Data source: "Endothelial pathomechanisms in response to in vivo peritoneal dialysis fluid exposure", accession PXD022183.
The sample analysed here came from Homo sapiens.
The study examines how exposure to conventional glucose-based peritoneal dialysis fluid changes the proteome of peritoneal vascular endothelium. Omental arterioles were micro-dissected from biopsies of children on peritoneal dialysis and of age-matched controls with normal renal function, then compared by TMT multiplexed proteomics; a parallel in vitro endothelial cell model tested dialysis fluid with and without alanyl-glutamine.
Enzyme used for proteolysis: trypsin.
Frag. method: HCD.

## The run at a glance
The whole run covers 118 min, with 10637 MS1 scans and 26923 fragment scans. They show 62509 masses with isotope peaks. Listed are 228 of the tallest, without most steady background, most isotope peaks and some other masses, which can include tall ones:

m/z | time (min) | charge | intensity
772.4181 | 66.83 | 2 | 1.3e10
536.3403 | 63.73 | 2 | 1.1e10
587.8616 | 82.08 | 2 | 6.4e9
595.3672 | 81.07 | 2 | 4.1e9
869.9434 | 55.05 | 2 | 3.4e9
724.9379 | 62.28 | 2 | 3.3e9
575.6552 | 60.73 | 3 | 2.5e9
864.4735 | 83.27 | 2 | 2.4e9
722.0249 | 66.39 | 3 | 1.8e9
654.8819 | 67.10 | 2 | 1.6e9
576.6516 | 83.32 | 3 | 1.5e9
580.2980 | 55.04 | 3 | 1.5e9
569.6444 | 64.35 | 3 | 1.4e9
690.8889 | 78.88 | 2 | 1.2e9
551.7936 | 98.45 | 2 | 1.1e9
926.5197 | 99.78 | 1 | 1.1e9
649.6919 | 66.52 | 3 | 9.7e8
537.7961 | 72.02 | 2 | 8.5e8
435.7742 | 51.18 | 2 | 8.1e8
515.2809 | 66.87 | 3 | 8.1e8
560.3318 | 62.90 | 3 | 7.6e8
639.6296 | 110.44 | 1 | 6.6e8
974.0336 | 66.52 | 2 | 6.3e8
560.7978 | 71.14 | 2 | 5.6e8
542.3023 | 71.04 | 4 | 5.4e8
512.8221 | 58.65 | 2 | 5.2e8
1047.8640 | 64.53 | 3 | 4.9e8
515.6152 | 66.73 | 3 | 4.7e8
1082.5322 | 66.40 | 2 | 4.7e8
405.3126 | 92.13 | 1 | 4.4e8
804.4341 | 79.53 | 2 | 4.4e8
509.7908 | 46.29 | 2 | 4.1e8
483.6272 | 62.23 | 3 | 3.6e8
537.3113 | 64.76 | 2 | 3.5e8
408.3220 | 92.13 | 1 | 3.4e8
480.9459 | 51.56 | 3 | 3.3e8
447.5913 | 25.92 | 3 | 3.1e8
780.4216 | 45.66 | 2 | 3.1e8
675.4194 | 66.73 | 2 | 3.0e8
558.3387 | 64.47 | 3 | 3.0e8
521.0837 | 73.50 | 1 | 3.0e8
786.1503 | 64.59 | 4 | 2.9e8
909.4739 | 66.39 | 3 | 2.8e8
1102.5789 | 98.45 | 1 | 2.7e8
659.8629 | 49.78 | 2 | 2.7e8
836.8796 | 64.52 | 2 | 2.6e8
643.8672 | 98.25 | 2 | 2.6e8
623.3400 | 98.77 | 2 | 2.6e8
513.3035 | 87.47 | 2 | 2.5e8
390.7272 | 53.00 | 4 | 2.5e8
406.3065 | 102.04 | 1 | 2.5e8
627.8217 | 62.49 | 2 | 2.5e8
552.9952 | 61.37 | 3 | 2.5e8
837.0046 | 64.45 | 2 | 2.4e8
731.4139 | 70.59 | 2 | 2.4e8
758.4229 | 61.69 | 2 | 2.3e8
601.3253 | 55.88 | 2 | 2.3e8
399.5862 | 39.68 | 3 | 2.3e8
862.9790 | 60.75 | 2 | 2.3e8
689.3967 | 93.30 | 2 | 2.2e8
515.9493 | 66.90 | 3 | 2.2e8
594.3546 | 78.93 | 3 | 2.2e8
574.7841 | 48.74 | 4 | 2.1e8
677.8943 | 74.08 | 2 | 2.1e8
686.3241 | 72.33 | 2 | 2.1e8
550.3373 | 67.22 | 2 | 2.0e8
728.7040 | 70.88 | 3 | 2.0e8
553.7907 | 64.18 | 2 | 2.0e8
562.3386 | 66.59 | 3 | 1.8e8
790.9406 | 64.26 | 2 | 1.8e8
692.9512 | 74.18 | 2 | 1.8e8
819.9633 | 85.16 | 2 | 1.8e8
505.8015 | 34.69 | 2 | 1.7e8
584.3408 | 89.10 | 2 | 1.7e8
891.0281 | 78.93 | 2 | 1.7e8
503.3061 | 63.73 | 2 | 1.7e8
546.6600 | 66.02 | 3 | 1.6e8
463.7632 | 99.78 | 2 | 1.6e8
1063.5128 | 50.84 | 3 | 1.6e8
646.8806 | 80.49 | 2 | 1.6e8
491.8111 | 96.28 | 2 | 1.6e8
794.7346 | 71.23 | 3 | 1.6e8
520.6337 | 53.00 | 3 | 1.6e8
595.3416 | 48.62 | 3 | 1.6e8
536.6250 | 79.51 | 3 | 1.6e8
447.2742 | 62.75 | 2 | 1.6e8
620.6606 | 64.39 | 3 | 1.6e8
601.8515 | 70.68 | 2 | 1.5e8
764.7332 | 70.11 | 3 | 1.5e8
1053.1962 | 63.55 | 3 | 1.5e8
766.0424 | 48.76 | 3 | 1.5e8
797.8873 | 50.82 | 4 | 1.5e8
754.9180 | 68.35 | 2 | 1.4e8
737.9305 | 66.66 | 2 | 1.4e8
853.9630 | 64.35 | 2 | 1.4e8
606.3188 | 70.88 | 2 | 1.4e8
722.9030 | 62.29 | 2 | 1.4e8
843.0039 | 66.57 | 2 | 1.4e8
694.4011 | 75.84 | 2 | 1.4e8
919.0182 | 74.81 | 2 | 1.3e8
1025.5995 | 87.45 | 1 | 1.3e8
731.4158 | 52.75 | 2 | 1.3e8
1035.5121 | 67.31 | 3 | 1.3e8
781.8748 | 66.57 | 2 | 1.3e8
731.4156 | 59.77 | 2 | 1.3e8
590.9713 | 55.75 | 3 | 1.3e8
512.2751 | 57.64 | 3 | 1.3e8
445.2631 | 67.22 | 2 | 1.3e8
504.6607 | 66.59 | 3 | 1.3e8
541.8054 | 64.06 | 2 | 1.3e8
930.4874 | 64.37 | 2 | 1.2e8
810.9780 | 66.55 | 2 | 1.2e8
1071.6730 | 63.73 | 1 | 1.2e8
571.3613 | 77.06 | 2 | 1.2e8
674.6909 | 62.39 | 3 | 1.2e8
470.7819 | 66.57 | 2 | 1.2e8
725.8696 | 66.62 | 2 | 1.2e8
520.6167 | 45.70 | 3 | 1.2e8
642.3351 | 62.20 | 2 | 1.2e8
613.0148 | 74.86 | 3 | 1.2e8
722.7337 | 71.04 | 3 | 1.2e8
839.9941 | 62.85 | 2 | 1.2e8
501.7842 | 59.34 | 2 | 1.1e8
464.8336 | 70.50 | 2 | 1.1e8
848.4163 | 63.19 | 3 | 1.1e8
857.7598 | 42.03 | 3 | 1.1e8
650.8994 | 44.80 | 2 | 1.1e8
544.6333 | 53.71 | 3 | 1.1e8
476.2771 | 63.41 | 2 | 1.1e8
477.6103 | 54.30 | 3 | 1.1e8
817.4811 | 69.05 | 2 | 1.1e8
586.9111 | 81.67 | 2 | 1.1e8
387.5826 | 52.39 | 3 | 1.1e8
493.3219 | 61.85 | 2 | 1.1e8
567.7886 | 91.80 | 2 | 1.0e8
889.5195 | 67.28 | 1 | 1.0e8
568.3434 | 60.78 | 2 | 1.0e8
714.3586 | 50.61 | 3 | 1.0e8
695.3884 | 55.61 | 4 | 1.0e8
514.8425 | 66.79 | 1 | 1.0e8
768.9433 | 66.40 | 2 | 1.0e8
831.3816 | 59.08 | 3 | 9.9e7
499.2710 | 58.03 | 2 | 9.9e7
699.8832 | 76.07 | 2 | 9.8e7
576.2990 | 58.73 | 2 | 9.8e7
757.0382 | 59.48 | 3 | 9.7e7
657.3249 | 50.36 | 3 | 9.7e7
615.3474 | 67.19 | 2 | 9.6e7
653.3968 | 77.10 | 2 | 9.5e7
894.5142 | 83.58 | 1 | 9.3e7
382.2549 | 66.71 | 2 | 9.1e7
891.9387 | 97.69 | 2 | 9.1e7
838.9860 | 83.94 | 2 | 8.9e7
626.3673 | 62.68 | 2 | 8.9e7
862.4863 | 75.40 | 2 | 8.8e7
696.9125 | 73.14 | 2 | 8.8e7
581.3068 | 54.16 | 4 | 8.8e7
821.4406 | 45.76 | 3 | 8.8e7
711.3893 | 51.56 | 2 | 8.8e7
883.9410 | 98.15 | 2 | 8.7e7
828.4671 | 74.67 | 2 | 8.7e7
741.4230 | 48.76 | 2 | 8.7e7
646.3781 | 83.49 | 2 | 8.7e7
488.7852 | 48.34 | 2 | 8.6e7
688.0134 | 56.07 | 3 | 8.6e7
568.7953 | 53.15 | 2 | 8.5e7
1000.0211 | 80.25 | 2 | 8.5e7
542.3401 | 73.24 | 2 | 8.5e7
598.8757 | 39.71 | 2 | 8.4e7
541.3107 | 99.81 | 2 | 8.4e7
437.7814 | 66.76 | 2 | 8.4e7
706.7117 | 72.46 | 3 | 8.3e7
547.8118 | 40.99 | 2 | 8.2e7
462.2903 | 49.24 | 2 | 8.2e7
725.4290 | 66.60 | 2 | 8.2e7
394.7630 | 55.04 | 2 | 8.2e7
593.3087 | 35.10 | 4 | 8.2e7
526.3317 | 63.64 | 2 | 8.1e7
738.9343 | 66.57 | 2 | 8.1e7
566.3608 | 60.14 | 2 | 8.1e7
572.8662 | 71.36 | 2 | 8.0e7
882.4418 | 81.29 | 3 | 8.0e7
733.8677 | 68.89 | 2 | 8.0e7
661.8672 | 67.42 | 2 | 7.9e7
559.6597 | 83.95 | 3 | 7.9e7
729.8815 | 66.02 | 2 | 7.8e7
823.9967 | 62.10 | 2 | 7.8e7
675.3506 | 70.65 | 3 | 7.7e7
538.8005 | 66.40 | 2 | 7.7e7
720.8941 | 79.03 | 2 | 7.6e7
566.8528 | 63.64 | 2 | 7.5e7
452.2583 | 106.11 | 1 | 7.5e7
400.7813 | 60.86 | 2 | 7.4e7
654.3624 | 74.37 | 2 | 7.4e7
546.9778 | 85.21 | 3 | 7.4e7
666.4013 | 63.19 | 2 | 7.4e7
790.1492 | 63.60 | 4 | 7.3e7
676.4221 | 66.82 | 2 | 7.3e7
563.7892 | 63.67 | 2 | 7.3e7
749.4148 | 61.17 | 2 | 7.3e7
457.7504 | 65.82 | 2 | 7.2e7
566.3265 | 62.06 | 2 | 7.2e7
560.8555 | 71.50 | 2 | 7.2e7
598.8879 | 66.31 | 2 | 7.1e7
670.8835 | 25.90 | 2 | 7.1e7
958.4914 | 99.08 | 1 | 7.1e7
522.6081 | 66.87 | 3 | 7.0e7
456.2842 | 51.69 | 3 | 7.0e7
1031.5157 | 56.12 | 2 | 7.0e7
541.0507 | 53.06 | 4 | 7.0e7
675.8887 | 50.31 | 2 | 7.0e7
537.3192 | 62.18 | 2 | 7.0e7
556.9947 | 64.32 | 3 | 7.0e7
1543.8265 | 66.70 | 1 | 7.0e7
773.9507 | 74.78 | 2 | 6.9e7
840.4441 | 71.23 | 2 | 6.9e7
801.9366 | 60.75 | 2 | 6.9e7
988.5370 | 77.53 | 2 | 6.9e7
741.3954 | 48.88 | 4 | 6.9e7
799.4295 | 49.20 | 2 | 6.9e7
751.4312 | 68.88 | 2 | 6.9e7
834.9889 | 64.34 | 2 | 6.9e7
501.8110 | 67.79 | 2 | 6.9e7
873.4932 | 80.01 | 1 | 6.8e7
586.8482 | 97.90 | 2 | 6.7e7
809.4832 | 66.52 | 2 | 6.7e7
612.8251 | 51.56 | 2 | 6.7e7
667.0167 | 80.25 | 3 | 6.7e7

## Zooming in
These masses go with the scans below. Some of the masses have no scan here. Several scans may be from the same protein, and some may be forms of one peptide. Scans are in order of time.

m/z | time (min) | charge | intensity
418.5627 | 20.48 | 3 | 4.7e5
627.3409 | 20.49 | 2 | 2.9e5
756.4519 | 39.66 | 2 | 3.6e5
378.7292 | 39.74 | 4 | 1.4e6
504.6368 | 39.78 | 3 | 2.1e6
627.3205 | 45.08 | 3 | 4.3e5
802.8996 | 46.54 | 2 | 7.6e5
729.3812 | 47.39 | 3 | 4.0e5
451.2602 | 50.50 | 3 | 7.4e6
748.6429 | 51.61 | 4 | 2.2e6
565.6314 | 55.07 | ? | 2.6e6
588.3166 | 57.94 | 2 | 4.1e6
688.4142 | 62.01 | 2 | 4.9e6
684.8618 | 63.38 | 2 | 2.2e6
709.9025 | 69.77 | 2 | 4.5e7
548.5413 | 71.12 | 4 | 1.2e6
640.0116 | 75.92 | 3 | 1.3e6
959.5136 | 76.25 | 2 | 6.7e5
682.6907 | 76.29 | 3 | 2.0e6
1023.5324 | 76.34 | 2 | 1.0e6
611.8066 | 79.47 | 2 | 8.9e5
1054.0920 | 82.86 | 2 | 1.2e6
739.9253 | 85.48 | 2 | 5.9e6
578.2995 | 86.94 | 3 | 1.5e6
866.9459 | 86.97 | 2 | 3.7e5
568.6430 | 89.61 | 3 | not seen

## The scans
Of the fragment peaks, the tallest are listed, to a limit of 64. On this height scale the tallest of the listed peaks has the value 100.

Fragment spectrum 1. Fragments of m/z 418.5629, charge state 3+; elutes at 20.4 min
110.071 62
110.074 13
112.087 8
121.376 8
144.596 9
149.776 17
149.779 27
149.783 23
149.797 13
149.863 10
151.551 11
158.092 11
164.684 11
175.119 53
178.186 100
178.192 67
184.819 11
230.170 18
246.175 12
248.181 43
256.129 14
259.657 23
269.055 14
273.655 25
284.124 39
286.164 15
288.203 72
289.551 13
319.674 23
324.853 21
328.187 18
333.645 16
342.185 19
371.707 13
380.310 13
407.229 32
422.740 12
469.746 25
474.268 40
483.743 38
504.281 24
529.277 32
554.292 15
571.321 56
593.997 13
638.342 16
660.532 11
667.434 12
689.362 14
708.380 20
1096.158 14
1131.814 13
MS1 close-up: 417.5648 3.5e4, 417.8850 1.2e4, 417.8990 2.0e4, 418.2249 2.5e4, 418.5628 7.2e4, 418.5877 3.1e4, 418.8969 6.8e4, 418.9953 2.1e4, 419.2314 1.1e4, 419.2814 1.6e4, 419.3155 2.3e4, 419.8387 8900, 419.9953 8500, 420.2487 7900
Interpretation: [TMT6plex]-C[Carbamidomethyl]RHPGELR
Certainty: 98%
Source protein: C4b-binding protein alpha chain (C4BPA, P04003)
Peak labels:
110.07 imm H
112.09 imm R-NH3
158.09 y1-NH3
175.12 y1
230.17 tag ion
273.66 b2++
284.12 internal PGE
286.16 y5++
288.20 y2
342.19 b3++
474.27 y4
483.74 b6++
529.28 b2-NH3
554.29 y5-NH3
571.32 y5
708.38 y6

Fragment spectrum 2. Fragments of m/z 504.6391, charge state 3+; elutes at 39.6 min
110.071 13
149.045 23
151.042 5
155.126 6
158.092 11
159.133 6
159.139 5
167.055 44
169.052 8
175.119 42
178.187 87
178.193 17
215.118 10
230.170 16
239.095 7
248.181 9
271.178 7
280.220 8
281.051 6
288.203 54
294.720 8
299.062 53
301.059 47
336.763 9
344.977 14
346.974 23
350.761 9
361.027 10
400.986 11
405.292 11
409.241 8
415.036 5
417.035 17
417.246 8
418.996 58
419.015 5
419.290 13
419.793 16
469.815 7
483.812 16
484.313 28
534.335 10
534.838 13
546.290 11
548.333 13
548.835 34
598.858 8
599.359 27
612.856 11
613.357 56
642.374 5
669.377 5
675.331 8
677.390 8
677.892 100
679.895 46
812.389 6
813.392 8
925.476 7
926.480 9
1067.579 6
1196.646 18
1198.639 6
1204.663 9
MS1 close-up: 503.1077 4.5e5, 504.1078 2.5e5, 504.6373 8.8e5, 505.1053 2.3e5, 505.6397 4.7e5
Interpretation: [TMT6plex]-K[TMT6plex]LHEEELR
Certainty: 99%
Source protein: Peripherin (PRPH, P41219)
Peak labels:
110.07 imm H
158.09 y1-NH3
175.12 y1
230.17 tag ion
271.18 y2-NH3
288.20 y2
350.76 b2++
417.25 y3
419.29 b3++
483.81 b4++
546.29 y4
548.33 b5++
612.86 b6++
675.33 y5
812.39 y6
925.48 y7

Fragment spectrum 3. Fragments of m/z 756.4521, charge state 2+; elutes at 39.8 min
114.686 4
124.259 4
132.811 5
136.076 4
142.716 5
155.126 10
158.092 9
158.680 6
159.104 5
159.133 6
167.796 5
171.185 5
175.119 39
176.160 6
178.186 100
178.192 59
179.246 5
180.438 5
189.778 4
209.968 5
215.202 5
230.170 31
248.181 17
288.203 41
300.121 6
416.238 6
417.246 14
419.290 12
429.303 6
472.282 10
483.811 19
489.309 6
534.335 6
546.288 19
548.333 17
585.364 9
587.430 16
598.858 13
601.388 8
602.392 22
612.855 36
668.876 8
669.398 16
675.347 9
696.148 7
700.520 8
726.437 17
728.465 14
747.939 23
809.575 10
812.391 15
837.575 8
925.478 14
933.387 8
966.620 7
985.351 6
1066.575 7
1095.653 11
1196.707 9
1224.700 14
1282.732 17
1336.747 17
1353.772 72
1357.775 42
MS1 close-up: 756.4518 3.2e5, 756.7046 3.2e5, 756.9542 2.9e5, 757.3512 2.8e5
The same neutral mass as scan 2, at another charge and at about the same time. Shared peaks include scan 2's b5++, b6++, y1, y2, y3, y4, y6 and y7.
Interpretation: [TMT6plex]-K[TMT6plex]LHEEELR
Certainty: 99%
Source protein: Peripherin (PRPH, P41219)
Peak labels:
158.09 y1-NH3
175.12 y1
230.17 tag ion
288.20 y2
417.25 y3
483.81 b4++
546.29 y4
548.33 b5++
587.43 b1
612.86 b6++
669.40 b7++
700.52 b2
747.94 p-NH3++
809.58 a3
812.39 y6
837.58 b3
925.48 y7
966.62 b4
1095.65 b5
1196.71 a6
1224.70 b6

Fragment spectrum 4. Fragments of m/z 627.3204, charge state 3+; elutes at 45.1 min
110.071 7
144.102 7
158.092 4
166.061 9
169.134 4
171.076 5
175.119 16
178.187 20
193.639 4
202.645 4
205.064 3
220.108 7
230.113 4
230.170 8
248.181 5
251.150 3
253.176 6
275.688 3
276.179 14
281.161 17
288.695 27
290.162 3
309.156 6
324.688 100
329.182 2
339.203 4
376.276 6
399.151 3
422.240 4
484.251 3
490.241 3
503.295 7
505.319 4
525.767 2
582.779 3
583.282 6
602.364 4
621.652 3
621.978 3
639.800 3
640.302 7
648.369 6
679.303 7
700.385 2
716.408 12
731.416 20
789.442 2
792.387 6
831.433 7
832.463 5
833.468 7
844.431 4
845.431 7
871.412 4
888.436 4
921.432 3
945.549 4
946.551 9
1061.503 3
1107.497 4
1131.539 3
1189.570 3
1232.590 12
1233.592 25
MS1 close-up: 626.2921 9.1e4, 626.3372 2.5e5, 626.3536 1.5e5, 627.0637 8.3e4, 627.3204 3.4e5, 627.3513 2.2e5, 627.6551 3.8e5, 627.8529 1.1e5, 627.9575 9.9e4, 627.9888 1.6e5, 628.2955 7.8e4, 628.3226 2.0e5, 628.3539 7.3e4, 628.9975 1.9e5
Interpretation: [TMT6plex]-RFN[Deamidated]TANDDNVTQVR
Certainty: 99%
Source protein: Catalase (CAT, P04040)
Peak labels:
158.09 y1-NH3
175.12 y1
193.64 b1++
230.11 internal TQ
230.17 tag ion
324.69 b3++
329.18 internal VTQ
503.30 y4
582.78 b8++
602.36 y5
621.65 p-NH3+++
639.80 b9++
648.37 b3
716.41 y6
831.43 y7
1131.54 y10
1232.59 y11

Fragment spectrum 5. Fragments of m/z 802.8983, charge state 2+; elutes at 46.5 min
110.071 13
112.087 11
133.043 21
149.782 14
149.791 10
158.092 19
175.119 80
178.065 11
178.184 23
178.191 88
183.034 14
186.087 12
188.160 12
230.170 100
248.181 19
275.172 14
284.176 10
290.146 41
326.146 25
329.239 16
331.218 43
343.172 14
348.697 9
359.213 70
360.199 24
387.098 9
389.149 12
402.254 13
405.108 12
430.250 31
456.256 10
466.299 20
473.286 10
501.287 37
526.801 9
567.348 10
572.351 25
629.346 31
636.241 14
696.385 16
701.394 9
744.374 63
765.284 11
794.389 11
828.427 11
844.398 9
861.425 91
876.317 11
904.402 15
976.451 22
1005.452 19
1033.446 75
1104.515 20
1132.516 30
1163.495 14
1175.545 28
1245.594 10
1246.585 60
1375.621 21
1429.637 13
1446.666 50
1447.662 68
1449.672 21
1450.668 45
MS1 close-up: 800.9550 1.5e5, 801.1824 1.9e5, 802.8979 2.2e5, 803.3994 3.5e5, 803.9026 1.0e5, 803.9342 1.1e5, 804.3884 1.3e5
Interpretation: [TMT6plex]-EAAQDC[Carbamidomethyl]EVLGQR
Certainty: 99%
Source protein: Thromboxane-A synthase (TBXAS1, P24557)
Peak labels:
112.09 imm R-NH3
133.04 imm C(cam)
158.09 y1-NH3
175.12 y1
186.09 internal GQ
230.17 tag ion
331.22 a1
343.17 y3-NH3
359.21 b1
360.20 y3
387.10 internal DC[Carbamidomethyl]E-H2O
389.15 internal C[Carbamidomethyl]EV
402.25 a2
405.11 internal DC[Carbamidomethyl]E
430.25 b2
456.26 y4-NH3
473.29 y4
501.29 b3
572.35 y5
629.35 b4
701.39 y6
744.37 b5
794.39 p-NH3++
844.40 y7-NH3
861.43 y7
904.40 b6
976.45 y8
1005.45 a7
1033.45 b7
1104.52 y9
1132.52 b8
1175.55 y10
1245.59 b9
1246.59 y11

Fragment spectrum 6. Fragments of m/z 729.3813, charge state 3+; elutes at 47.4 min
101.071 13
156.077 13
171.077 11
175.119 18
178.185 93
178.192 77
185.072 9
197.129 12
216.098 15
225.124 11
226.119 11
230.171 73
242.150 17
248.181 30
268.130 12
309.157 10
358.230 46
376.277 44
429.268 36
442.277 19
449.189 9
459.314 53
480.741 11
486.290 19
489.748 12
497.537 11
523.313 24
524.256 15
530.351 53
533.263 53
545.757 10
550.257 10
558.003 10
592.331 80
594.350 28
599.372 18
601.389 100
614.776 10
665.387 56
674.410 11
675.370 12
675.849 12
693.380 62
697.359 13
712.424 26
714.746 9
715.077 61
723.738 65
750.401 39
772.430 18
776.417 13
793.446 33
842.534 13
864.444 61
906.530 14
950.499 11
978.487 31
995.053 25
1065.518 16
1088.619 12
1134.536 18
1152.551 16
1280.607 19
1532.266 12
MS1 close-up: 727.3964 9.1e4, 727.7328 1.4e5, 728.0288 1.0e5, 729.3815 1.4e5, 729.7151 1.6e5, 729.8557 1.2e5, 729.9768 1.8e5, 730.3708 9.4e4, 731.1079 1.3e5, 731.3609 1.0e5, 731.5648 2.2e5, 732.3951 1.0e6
Interpretation: [TMT6plex]-QAYTGNNSSQIQAAM[Oxidation]K[TMT6plex]
Certainty: 99%
Source protein: Mitochondrial import receptor subunit TOM70 (TOMM70, O94826)
Peak labels:
101.07 imm Q
230.17 tag ion
358.23 b1
376.28 y1
429.27 b2
459.31 y2-CH4SO
523.31 y2
530.35 y3-CH4SO
592.33 b3
594.35 y3
601.39 y4-CH4SO
665.39 y4
675.37 b4-H2O
693.38 b4
750.40 b5
776.42 y5-NH3
793.45 y5
842.53 y6-CH4SO
864.44 b6
906.53 y6
978.49 b7
1065.52 b8
1134.54 b9-H2O
1152.55 b9
1280.61 b10

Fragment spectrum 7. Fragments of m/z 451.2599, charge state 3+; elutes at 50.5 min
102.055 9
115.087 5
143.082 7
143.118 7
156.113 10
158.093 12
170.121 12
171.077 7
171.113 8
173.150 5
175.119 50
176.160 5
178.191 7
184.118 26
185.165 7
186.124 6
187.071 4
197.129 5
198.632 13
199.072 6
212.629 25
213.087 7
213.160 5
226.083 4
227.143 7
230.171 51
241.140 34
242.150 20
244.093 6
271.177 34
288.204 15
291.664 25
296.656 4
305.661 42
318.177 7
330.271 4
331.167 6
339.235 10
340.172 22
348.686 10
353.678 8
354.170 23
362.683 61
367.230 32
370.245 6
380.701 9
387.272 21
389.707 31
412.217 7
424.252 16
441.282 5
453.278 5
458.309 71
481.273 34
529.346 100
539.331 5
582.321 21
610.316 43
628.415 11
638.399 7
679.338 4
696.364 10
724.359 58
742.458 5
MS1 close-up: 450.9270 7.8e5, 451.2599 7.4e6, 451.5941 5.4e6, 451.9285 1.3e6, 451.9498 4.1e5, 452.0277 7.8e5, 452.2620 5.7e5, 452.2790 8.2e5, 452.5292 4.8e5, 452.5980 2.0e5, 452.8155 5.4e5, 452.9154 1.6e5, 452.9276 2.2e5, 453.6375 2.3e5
Interpretation: [TMT6plex]-HGGENVAAVLR
Certainty: 99%
Source protein: 2-hydroxyacyl-CoA lyase 2 (ILVBL, A1L0T0)
Peak labels:
102.06 imm E
115.09 internal AA-CO
143.08 internal AA
143.12 internal VA-CO
158.09 y1-NH3
171.11 internal VA
175.12 y1
184.12 b1++
185.17 internal VL-CO
187.07 internal GE
212.63 b2++
213.16 internal VL
226.08 internal EN-H2O
230.17 tag ion
241.14 b3++
242.15 internal VAA
244.09 internal EN
271.18 y2-NH3
288.20 y2
296.66 b4-H2O++
305.66 b4++
339.24 a1
353.68 b5-H2O++
354.17 b5-NH3++
362.68 b5++
367.23 b1
370.25 y3-NH3
387.27 y3
412.22 b6++
424.25 b2
441.28 y4-NH3
453.28 a3
458.31 y4
481.27 b3
529.35 y5
582.32 a4
610.32 b4
628.42 y6
696.36 a5
724.36 b5
742.46 y7

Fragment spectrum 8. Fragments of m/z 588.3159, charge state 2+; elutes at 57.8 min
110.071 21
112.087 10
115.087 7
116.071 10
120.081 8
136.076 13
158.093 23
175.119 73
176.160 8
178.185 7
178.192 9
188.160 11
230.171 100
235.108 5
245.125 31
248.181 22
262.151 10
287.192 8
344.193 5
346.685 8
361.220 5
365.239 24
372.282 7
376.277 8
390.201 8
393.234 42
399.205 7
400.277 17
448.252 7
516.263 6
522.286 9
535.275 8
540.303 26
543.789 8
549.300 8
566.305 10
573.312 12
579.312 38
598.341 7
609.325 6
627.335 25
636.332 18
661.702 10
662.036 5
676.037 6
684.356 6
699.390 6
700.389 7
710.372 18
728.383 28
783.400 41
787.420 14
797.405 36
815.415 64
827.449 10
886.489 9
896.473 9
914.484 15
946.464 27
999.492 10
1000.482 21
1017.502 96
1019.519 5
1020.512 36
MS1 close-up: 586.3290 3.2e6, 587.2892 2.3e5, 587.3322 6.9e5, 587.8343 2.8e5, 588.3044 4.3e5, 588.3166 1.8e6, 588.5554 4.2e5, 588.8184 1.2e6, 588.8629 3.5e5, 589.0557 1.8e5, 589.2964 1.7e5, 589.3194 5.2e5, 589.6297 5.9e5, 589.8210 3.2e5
Interpretation: [TMT6plex]-YFSISSSR
Certainty: 40%
Other contenders: [TMT6plex]-FYSISSSR (prob. 35%)
The order of two neighbouring residues is in doubt.
Peak labels (first sequence):
112.09 imm R-NH3
120.08 imm F
136.08 imm Y
158.09 y1-NH3
175.12 y1
230.17 tag ion
245.13 y2-NH3
262.15 y2
365.24 a1
393.23 b1
540.30 b2
549.30 y5
579.31 p-H2O++
609.33 b3-H2O
627.34 b3
636.33 y6
783.40 y7
827.45 b5
886.49 a6
896.47 b6-H2O
914.48 b6

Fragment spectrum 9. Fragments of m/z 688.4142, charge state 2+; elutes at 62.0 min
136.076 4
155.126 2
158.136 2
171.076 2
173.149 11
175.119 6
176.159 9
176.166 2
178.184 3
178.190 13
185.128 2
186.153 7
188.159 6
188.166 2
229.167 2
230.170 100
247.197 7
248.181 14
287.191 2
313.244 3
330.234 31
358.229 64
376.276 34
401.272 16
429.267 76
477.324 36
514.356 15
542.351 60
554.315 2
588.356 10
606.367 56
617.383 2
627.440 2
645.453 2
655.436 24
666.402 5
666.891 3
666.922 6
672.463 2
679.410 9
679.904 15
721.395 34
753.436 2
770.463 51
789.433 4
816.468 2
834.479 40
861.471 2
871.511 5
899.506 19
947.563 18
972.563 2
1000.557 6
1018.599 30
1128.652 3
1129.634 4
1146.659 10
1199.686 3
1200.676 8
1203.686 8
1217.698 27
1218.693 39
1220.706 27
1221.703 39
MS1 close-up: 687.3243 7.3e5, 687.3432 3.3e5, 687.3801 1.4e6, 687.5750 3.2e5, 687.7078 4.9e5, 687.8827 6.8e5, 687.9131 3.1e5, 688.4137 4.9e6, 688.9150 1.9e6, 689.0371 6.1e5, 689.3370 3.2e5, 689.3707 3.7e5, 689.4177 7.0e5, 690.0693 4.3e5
Interpretation: [TMT6plex]-QAILDETK[TMT6plex]
Certainty: 99%
Source protein: Annexin A1 (ANXA1, P04083)
Peak labels:
185.13 internal AI
230.17 tag ion
330.23 a1
358.23 b1
376.28 y1
401.27 a2
429.27 b2
477.32 y2
514.36 a3
542.35 b3
588.36 y3-H2O
606.37 y3
627.44 a4
655.44 b4
679.41 p-H2O++
679.90 p-NH3++
721.40 y4
753.44 b5-NH3
770.46 b5
816.47 y5-H2O
834.48 y5
871.51 a6
899.51 b6
947.56 y6
972.56 a7
1000.56 b7
1018.60 y7

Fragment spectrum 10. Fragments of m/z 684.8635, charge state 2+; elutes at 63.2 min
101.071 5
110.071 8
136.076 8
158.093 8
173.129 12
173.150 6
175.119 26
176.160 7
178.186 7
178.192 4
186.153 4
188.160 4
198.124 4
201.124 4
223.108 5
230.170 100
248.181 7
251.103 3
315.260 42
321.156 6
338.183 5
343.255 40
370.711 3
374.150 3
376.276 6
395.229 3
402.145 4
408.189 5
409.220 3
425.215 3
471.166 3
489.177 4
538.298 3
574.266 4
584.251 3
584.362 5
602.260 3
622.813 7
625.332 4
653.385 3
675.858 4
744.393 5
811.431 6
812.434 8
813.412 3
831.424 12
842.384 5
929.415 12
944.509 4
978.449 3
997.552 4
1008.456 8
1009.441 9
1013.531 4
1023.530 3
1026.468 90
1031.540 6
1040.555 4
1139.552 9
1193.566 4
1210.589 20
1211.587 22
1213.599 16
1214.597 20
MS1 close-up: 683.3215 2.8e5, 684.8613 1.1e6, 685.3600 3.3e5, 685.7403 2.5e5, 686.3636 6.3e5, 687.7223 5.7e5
Interpretation: [TMT6plex]-LPSGC[Carbamidomethyl]SLSYR
Certainty: 99%
Source protein: Extracellular matrix protein 2 (ECM2, O94769)
Peak labels:
136.08 imm Y
158.09 y1-NH3
173.13 internal SL-CO
175.12 y1
201.12 internal SL
223.11 internal SY-CO
230.17 tag ion
251.10 internal SY
315.26 a1
321.16 y2-NH3
338.18 y2
343.26 b1
402.15 internal PSGC[Carbamidomethyl]
408.19 y3-NH3
425.22 y3
489.18 internal PSGC[Carbamidomethyl]S
538.30 y4
584.36 b4
602.26 internal PSGC[Carbamidomethyl]SL
625.33 y5
675.86 p-H2O++
744.39 b5
813.41 b6-H2O
831.42 b6
842.38 y7
929.42 y8
944.51 b7
1008.46 y9-H2O
1009.44 y9-NH3
1013.53 b8-H2O
1026.47 y9
1031.54 b8

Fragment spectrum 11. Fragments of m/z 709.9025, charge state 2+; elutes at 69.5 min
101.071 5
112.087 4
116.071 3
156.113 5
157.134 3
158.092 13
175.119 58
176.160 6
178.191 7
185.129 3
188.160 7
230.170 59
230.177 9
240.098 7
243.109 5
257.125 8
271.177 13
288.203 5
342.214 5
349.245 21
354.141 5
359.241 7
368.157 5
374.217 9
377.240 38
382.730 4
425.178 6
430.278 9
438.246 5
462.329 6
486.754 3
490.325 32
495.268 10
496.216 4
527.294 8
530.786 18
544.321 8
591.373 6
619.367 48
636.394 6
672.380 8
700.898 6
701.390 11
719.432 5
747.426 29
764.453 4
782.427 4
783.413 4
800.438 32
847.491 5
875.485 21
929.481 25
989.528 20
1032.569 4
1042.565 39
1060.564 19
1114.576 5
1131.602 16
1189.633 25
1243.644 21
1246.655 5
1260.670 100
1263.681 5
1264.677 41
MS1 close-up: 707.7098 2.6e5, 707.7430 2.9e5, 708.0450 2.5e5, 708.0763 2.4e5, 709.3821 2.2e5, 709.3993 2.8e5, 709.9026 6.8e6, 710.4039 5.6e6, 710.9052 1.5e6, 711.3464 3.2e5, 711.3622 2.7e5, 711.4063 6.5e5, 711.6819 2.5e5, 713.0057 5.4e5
Interpretation: [TMT6plex]-FLEQQNAALR
Certainty: 99%
Source protein: Peripherin (PRPH, P41219)
Peak labels:
101.07 imm Q
112.09 imm R-NH3
157.13 internal AL-CO
158.09 y1-NH3
175.12 y1
185.13 internal AL
230.17 tag ion
243.11 internal QN
257.13 internal QQ
271.18 y2-NH3
288.20 y2
342.21 y3-NH3
349.25 a1
359.24 y3
377.24 b1
430.28 y4
462.33 a2
490.33 b2
527.29 y5-NH3
544.32 y5
591.37 a3
619.37 b3
672.38 y6
700.90 p-H2O++
701.39 p-NH3++
719.43 a4
747.43 b4
783.41 y7-NH3
800.44 y7
847.49 a5
875.49 b5
929.48 y8
989.53 b6
1032.57 a7
1042.57 y9
1060.56 b7
1114.58 b8-NH3
1131.60 b8

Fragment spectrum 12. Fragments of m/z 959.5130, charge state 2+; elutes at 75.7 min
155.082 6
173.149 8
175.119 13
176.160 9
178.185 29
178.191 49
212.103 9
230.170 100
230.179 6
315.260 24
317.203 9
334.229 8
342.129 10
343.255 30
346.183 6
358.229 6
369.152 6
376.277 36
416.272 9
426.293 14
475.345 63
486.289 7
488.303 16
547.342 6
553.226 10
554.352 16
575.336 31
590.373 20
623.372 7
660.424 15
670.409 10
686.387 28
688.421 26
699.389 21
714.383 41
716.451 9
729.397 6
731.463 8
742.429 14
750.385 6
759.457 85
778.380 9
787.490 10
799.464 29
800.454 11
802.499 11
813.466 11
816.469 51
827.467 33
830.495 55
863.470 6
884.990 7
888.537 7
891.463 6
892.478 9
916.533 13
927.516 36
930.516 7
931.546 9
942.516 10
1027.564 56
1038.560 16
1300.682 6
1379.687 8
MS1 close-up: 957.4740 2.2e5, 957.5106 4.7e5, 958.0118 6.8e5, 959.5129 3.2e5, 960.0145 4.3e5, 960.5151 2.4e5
Interpretation: [TMT6plex]-LM[Oxidation]QC[Carbamidomethyl]LPNPEDVK[TMT6plex]
Certainty: 99%
Source protein: C4b-binding protein alpha chain (C4BPA, P04003)
Peak labels:
230.17 tag ion
315.26 a1
342.13 internal PED
343.26 b1
376.28 y1
426.29 b2-CH4SO
475.35 y2
553.23 internal PNPED
554.35 b3-CH4SO
590.37 y3
714.38 b4-CH4SO
750.39 a4
778.38 b4
816.47 y5
827.47 b5-CH4SO
863.47 a5
891.46 b5
927.52 p-CH4SO++
930.52 y6
1027.56 y7
1038.56 b7-CH4SO
1300.68 y9
1379.69 b10-CH4SO

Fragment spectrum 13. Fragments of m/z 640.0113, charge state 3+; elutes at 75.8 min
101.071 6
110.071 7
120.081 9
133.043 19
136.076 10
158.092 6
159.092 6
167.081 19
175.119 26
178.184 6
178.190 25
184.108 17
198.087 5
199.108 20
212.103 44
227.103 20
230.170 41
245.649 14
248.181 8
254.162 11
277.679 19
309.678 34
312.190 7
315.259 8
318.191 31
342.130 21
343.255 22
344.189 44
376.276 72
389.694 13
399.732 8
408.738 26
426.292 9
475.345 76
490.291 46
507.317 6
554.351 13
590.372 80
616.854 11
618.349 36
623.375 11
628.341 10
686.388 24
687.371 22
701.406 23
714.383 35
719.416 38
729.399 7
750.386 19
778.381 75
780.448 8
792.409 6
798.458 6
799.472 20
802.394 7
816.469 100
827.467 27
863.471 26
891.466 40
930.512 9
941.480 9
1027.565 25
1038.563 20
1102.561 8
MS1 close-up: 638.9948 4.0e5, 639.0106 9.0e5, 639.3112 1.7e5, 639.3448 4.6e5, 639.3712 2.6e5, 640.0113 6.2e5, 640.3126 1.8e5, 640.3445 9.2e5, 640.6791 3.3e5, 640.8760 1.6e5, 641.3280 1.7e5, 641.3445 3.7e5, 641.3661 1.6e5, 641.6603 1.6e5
The same neutral mass as scan 12, in a different charge state and at about the same time. The peaks in common include scan 12's b4, b5, y1, y2, y3, y5, y6 and y7.
Interpretation: [TMT6plex]-LM[Oxidation]QC[Carbamidomethyl]LPNPEDVK[TMT6plex]
Certainty: 99%
Source protein: C4b-binding protein alpha chain (C4BPA, P04003)
Peak labels:
101.07 imm Q
133.04 imm C(cam)
184.11 internal PN-CO
199.11 internal PE-CO
212.10 internal PN
227.10 internal PE
230.17 tag ion
315.26 a1
342.13 internal PED
343.26 b1
376.28 y1
399.73 y5-H2O++
408.74 y5++
426.29 b2-CH4SO
475.35 y2
490.29 b2
554.35 b3-CH4SO
590.37 y3
618.35 b3
701.41 y4-H2O
714.38 b4-CH4SO
719.42 y4
750.39 a4
778.38 b4
798.46 y5-H2O
816.47 y5
827.47 b5-CH4SO
863.47 a5
891.47 b5
930.51 y6
1027.57 y7
1038.56 b7-CH4SO
1102.56 b7

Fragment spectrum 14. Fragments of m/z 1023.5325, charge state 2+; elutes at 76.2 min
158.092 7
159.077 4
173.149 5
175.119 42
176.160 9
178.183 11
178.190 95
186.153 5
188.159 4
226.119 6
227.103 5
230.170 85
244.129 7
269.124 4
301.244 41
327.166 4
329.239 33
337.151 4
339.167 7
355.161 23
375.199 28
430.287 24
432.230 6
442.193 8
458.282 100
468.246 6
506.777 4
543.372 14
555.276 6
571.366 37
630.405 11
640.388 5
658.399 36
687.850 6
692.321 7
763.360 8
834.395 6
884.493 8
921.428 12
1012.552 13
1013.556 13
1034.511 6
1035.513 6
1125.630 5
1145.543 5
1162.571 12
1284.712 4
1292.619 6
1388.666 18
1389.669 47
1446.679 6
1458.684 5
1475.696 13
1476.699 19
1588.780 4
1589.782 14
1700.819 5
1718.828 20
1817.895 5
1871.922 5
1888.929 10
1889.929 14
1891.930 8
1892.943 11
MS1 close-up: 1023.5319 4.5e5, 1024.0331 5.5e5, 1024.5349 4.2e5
Interpretation: [TMT6plex]-VEISPEQLSAASTEAER
Certainty: 99%
Source protein: Lys-63-specific deubiquitinase BRCC36 (BRCC3, P46736)
Peak labels:
158.09 y1-NH3
159.08 internal SA
175.12 y1
227.10 internal PE
230.17 tag ion
301.24 a1
329.24 b1
337.15 internal PEQ-H2O
355.16 internal PEQ
375.20 y3
430.29 a2
442.19 internal SPEQ
458.28 b2
468.25 internal PEQL
543.37 a3
555.28 internal PEQLS
571.37 b3
630.41 a4
640.39 b4-H2O
658.40 b4
692.32 y6
763.36 y7
834.40 y8
884.49 b6
921.43 y9
1012.55 b7
1013.56 b7 iso1
1034.51 y10
1035.51 y10 iso1
1125.63 b8
1145.54 y11-NH3
1162.57 y11
1388.67 y13
1458.68 y14-NH3
1475.70 y14
1476.70 y14 iso1
1588.78 y15

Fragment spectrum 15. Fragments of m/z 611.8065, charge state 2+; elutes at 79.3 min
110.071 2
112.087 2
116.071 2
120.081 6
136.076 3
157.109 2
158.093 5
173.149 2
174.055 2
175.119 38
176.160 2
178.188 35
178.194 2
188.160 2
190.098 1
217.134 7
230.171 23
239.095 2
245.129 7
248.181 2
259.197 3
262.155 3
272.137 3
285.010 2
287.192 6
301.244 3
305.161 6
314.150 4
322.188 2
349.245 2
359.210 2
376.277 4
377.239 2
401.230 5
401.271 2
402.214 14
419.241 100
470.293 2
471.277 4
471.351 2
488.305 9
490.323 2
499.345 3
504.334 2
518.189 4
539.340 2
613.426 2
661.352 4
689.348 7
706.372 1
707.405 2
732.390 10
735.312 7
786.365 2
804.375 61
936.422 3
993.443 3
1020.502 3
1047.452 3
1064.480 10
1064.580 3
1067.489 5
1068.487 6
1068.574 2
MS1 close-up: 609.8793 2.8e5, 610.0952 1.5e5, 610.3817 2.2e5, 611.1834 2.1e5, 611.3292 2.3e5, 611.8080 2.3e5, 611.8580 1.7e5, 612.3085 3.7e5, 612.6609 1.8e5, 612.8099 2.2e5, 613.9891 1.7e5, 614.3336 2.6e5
Interpretation: [TMT6plex]-GPSW[Dioxidation]DPFR
Certainty: 90%
Source protein: Heat shock protein beta-1 (HSPB1, P04792)
Peak labels:
112.09 imm R-NH3
120.08 imm F
157.11 y1-H2O
158.09 y1-NH3
175.12 y1
217.13 internal PF-CO
230.17 tag ion
245.13 internal PF
259.20 a1
287.19 b1
305.16 y2-NH3
322.19 y2
401.23 y3-H2O
402.21 y3-NH3
419.24 y3
471.28 b3
518.19 internal PSW[Dioxidation]D
661.35 a4
689.35 b4
735.31 y5-NH3
786.37 b5-H2O
804.38 b5
936.42 y7

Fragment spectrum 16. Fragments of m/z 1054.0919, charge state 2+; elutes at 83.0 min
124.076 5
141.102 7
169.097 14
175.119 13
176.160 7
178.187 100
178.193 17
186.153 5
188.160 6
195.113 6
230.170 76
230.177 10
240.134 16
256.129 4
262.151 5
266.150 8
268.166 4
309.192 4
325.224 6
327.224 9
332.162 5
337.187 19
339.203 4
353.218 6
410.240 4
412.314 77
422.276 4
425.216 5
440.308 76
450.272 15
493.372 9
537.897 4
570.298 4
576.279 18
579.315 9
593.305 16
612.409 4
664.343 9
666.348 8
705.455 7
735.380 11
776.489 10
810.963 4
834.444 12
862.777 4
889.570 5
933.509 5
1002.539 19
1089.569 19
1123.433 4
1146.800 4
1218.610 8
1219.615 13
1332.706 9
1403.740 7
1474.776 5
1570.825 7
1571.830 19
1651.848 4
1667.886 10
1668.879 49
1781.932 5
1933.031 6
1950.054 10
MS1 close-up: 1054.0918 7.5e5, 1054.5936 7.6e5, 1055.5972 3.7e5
Interpretation: [TMT6plex]-PLPPAAIESPAVAAPAYSR
Certainty: 99%
Source protein: Heat shock protein beta-1 (HSPB1, P04792)
Peak labels:
141.10 internal PA-CO
169.10 internal PA
175.12 y1
195.11 internal PP
230.17 tag ion
240.13 internal PAA
256.13 internal SPA
262.15 y2
266.15 internal PPA
268.17 internal PAV
327.22 b1
332.16 internal PAY
337.19 internal PPAA
339.20 internal PAVA
353.22 internal PAAI
410.24 internal PAVAA
412.31 a2
425.22 y3
440.31 b2
450.27 internal PPAAI
576.28 y5-NH3
579.32 internal PPAAIE
593.31 y5
664.34 y6
666.35 y13++
705.46 b5
735.38 y7
776.49 b6
834.44 y8
889.57 b7
1002.54 y10
1089.57 y11
1218.61 y12
1570.83 y16
1667.89 y17

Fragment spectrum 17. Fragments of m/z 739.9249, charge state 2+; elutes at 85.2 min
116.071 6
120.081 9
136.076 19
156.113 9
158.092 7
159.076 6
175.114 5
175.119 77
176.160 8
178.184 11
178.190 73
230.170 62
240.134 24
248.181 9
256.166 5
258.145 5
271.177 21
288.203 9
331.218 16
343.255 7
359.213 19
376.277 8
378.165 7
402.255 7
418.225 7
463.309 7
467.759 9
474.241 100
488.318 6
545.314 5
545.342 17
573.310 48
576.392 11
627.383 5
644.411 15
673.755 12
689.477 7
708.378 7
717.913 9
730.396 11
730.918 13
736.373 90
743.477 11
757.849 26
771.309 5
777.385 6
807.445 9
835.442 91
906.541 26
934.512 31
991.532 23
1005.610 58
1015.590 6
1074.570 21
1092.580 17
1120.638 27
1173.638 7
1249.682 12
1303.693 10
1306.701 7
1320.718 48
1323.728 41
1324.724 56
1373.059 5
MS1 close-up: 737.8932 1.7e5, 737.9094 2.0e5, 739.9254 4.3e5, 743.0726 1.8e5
Interpretation: [TMT6plex]-EDVYVVGTVLR
Certainty: 99%
Source protein: C4b-binding protein alpha chain (C4BPA, P04003)
Peak labels:
136.08 imm Y
158.09 y1-NH3
159.08 internal GT
175.12 y1
230.17 tag ion
240.13 internal VGT-H2O
256.17 internal VVG
258.15 internal VGT
271.18 y2-NH3
288.20 y2
331.22 a1
359.21 b1
378.17 internal DVY
474.24 b2
488.32 y4
545.31 a3
545.34 y5
573.31 b3
627.38 y6-NH3
644.41 y6
708.38 a4
730.92 p-H2O++
736.37 b4
743.48 y7
807.45 a5
835.44 b5
906.54 y8
934.51 b6
991.53 b7
1005.61 y9
1074.57 b8-H2O
1092.58 b8
1120.64 y10
1173.64 b9-H2O

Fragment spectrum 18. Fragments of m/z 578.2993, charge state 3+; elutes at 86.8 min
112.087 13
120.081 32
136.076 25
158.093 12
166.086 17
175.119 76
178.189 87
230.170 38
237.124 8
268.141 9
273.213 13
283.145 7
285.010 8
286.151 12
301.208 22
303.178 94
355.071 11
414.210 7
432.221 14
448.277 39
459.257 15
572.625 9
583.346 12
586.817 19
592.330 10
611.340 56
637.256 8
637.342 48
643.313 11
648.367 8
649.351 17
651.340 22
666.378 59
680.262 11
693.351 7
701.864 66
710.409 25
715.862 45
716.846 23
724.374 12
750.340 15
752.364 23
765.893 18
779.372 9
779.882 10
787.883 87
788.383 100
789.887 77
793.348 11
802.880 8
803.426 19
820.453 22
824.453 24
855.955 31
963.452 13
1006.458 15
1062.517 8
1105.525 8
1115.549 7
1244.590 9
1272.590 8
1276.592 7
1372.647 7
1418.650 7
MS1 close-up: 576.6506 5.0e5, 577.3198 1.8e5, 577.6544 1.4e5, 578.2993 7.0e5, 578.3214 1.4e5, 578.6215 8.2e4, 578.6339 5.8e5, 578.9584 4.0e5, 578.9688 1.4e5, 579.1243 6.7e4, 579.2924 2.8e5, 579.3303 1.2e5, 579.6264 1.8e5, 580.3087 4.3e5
Interpretation: [TMT6plex]-AFYVNVLNEEQR, carrying a sodium ion in place of a proton (+21.982 Da) at an undetermined site
Certainty: 90%
Source protein: Catalase (CAT, P04040)
Peak labels:
112.09 imm R-NH3
120.08 imm F
136.08 imm Y
158.09 y1-NH3
175.12 y1
230.17 tag ion
273.21 a1
286.15 y2-NH3
301.21 b1
303.18 y2
414.21 y3-H2O
432.22 y3
448.28 b2
572.63 p-NH3+++
583.35 a3
611.34 b3
643.31 y10++
680.26 y5-NH3
710.41 b4
716.85 y11++
793.35 y6-NH3
824.45 b5
1006.46 y8-NH3
1105.53 y9-NH3

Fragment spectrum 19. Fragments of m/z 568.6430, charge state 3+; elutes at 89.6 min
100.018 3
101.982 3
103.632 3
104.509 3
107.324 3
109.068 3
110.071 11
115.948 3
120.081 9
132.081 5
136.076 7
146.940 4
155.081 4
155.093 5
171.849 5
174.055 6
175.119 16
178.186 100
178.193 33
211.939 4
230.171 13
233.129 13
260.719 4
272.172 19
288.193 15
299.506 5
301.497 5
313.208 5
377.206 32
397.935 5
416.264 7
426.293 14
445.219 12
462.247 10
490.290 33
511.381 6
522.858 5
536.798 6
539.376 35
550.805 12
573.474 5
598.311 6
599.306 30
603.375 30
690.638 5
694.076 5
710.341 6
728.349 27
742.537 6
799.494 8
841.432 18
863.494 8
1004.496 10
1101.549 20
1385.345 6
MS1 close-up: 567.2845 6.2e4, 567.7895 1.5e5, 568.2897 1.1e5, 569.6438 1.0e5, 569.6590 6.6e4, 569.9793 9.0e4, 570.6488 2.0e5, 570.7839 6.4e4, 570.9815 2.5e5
Interpretation: [TMT6plex]-M[Oxidation]LIPYIEHW[Trp->Kynurenin]PR
Certainty: 90%
Source protein: Ubiquinone biosynthesis protein COQ9, mitochondrial (COQ9, O75208)
Peak labels:
110.07 imm H
136.08 imm Y
175.12 y1
230.17 tag ion
272.17 y2
377.21 b1
426.29 b2-CH4SO
445.22 y3-NH3
462.25 y3
490.29 b2
539.38 b3-CH4SO
599.31 y4
603.38 b3
710.34 y5-H2O
728.35 y5
799.49 b5-CH4SO
841.43 y6
863.49 b5
1004.50 y7
1101.55 y8

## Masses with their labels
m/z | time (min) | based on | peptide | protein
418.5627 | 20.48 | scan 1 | [TMT6plex]-C[Carbamidomethyl]RHPGELR | C4BPA
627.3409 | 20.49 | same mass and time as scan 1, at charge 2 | [TMT6plex]-C[Carbamidomethyl]RHPGELR | C4BPA
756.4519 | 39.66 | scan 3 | [TMT6plex]-K[TMT6plex]LHEEELR | PRPH
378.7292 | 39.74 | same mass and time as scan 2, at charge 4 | [TMT6plex]-K[TMT6plex]LHEEELR | PRPH
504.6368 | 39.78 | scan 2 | [TMT6plex]-K[TMT6plex]LHEEELR | PRPH
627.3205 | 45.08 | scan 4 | [TMT6plex]-RFN[Deamidated]TANDDNVTQVR | CAT
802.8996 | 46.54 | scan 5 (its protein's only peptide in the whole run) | [TMT6plex]-EAAQDC[Carbamidomethyl]EVLGQR | TBXAS1 (rests on one peptide)
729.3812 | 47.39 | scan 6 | [TMT6plex]-QAYTGNNSSQIQAAM[Oxidation]K[TMT6plex] | TOMM70
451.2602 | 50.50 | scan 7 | [TMT6plex]-HGGENVAAVLR | ILVBL
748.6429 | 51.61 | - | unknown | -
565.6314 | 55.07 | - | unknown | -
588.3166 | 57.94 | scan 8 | [TMT6plex]-YFSISSSR (only a guess) | -
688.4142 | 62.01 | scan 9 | [TMT6plex]-QAILDETK[TMT6plex] | ANXA1
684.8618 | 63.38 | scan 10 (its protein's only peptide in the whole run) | [TMT6plex]-LPSGC[Carbamidomethyl]SLSYR | ECM2 (rests on one peptide)
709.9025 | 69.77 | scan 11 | [TMT6plex]-FLEQQNAALR | PRPH
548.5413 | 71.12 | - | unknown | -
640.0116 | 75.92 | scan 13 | [TMT6plex]-LM[Oxidation]QC[Carbamidomethyl]LPNPEDVK[TMT6plex] | C4BPA
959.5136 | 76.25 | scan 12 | [TMT6plex]-LM[Oxidation]QC[Carbamidomethyl]LPNPEDVK[TMT6plex] | C4BPA
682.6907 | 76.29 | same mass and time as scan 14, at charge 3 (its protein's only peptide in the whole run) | [TMT6plex]-VEISPEQLSAASTEAER | BRCC3 (rests on one peptide)
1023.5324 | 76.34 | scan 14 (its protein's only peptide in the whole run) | [TMT6plex]-VEISPEQLSAASTEAER | BRCC3 (rests on one peptide)
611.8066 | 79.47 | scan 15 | [TMT6plex]-GPSW[Dioxidation]DPFR | HSPB1
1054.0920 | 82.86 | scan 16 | [TMT6plex]-PLPPAAIESPAVAAPAYSR | HSPB1
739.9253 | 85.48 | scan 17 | [TMT6plex]-EDVYVVGTVLR | C4BPA
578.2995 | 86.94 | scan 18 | [TMT6plex]-AFYVNVLNEEQR and a sodium ion in place of a proton (+21.982 Da), position not fixed by the fragments | CAT
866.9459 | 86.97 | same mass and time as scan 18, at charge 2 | [TMT6plex]-AFYVNVLNEEQR and a sodium ion in place of a proton (+21.982 Da), position not fixed by the fragments | CAT
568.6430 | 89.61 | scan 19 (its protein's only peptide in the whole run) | [TMT6plex]-M[Oxidation]LIPYIEHW[Trp->Kynurenin]PR | COQ9 (rests on one peptide)

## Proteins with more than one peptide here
- Scans 1, 12, 13 and 17: 3 peptides of C4b-binding protein alpha chain (C4BPA, P04003). These scans cover residues 113-120, 319-329 and 555-566 of its 597 residues.
- Scans 2, 3 and 11: 2 peptides of Peripherin (PRPH, P41219). These scans cover residues 117-126 and 230-237 of its 470 residues.
- Scans 4 and 18: 2 peptides of Catalase (CAT, P04040). These scans cover residues 431-456 of its 527 residues.
- Scans 15 and 16: 2 peptides of Heat shock protein beta-1 (HSPB1, P04792). These scans cover residues 13-20 and 57-75 of its 205 residues.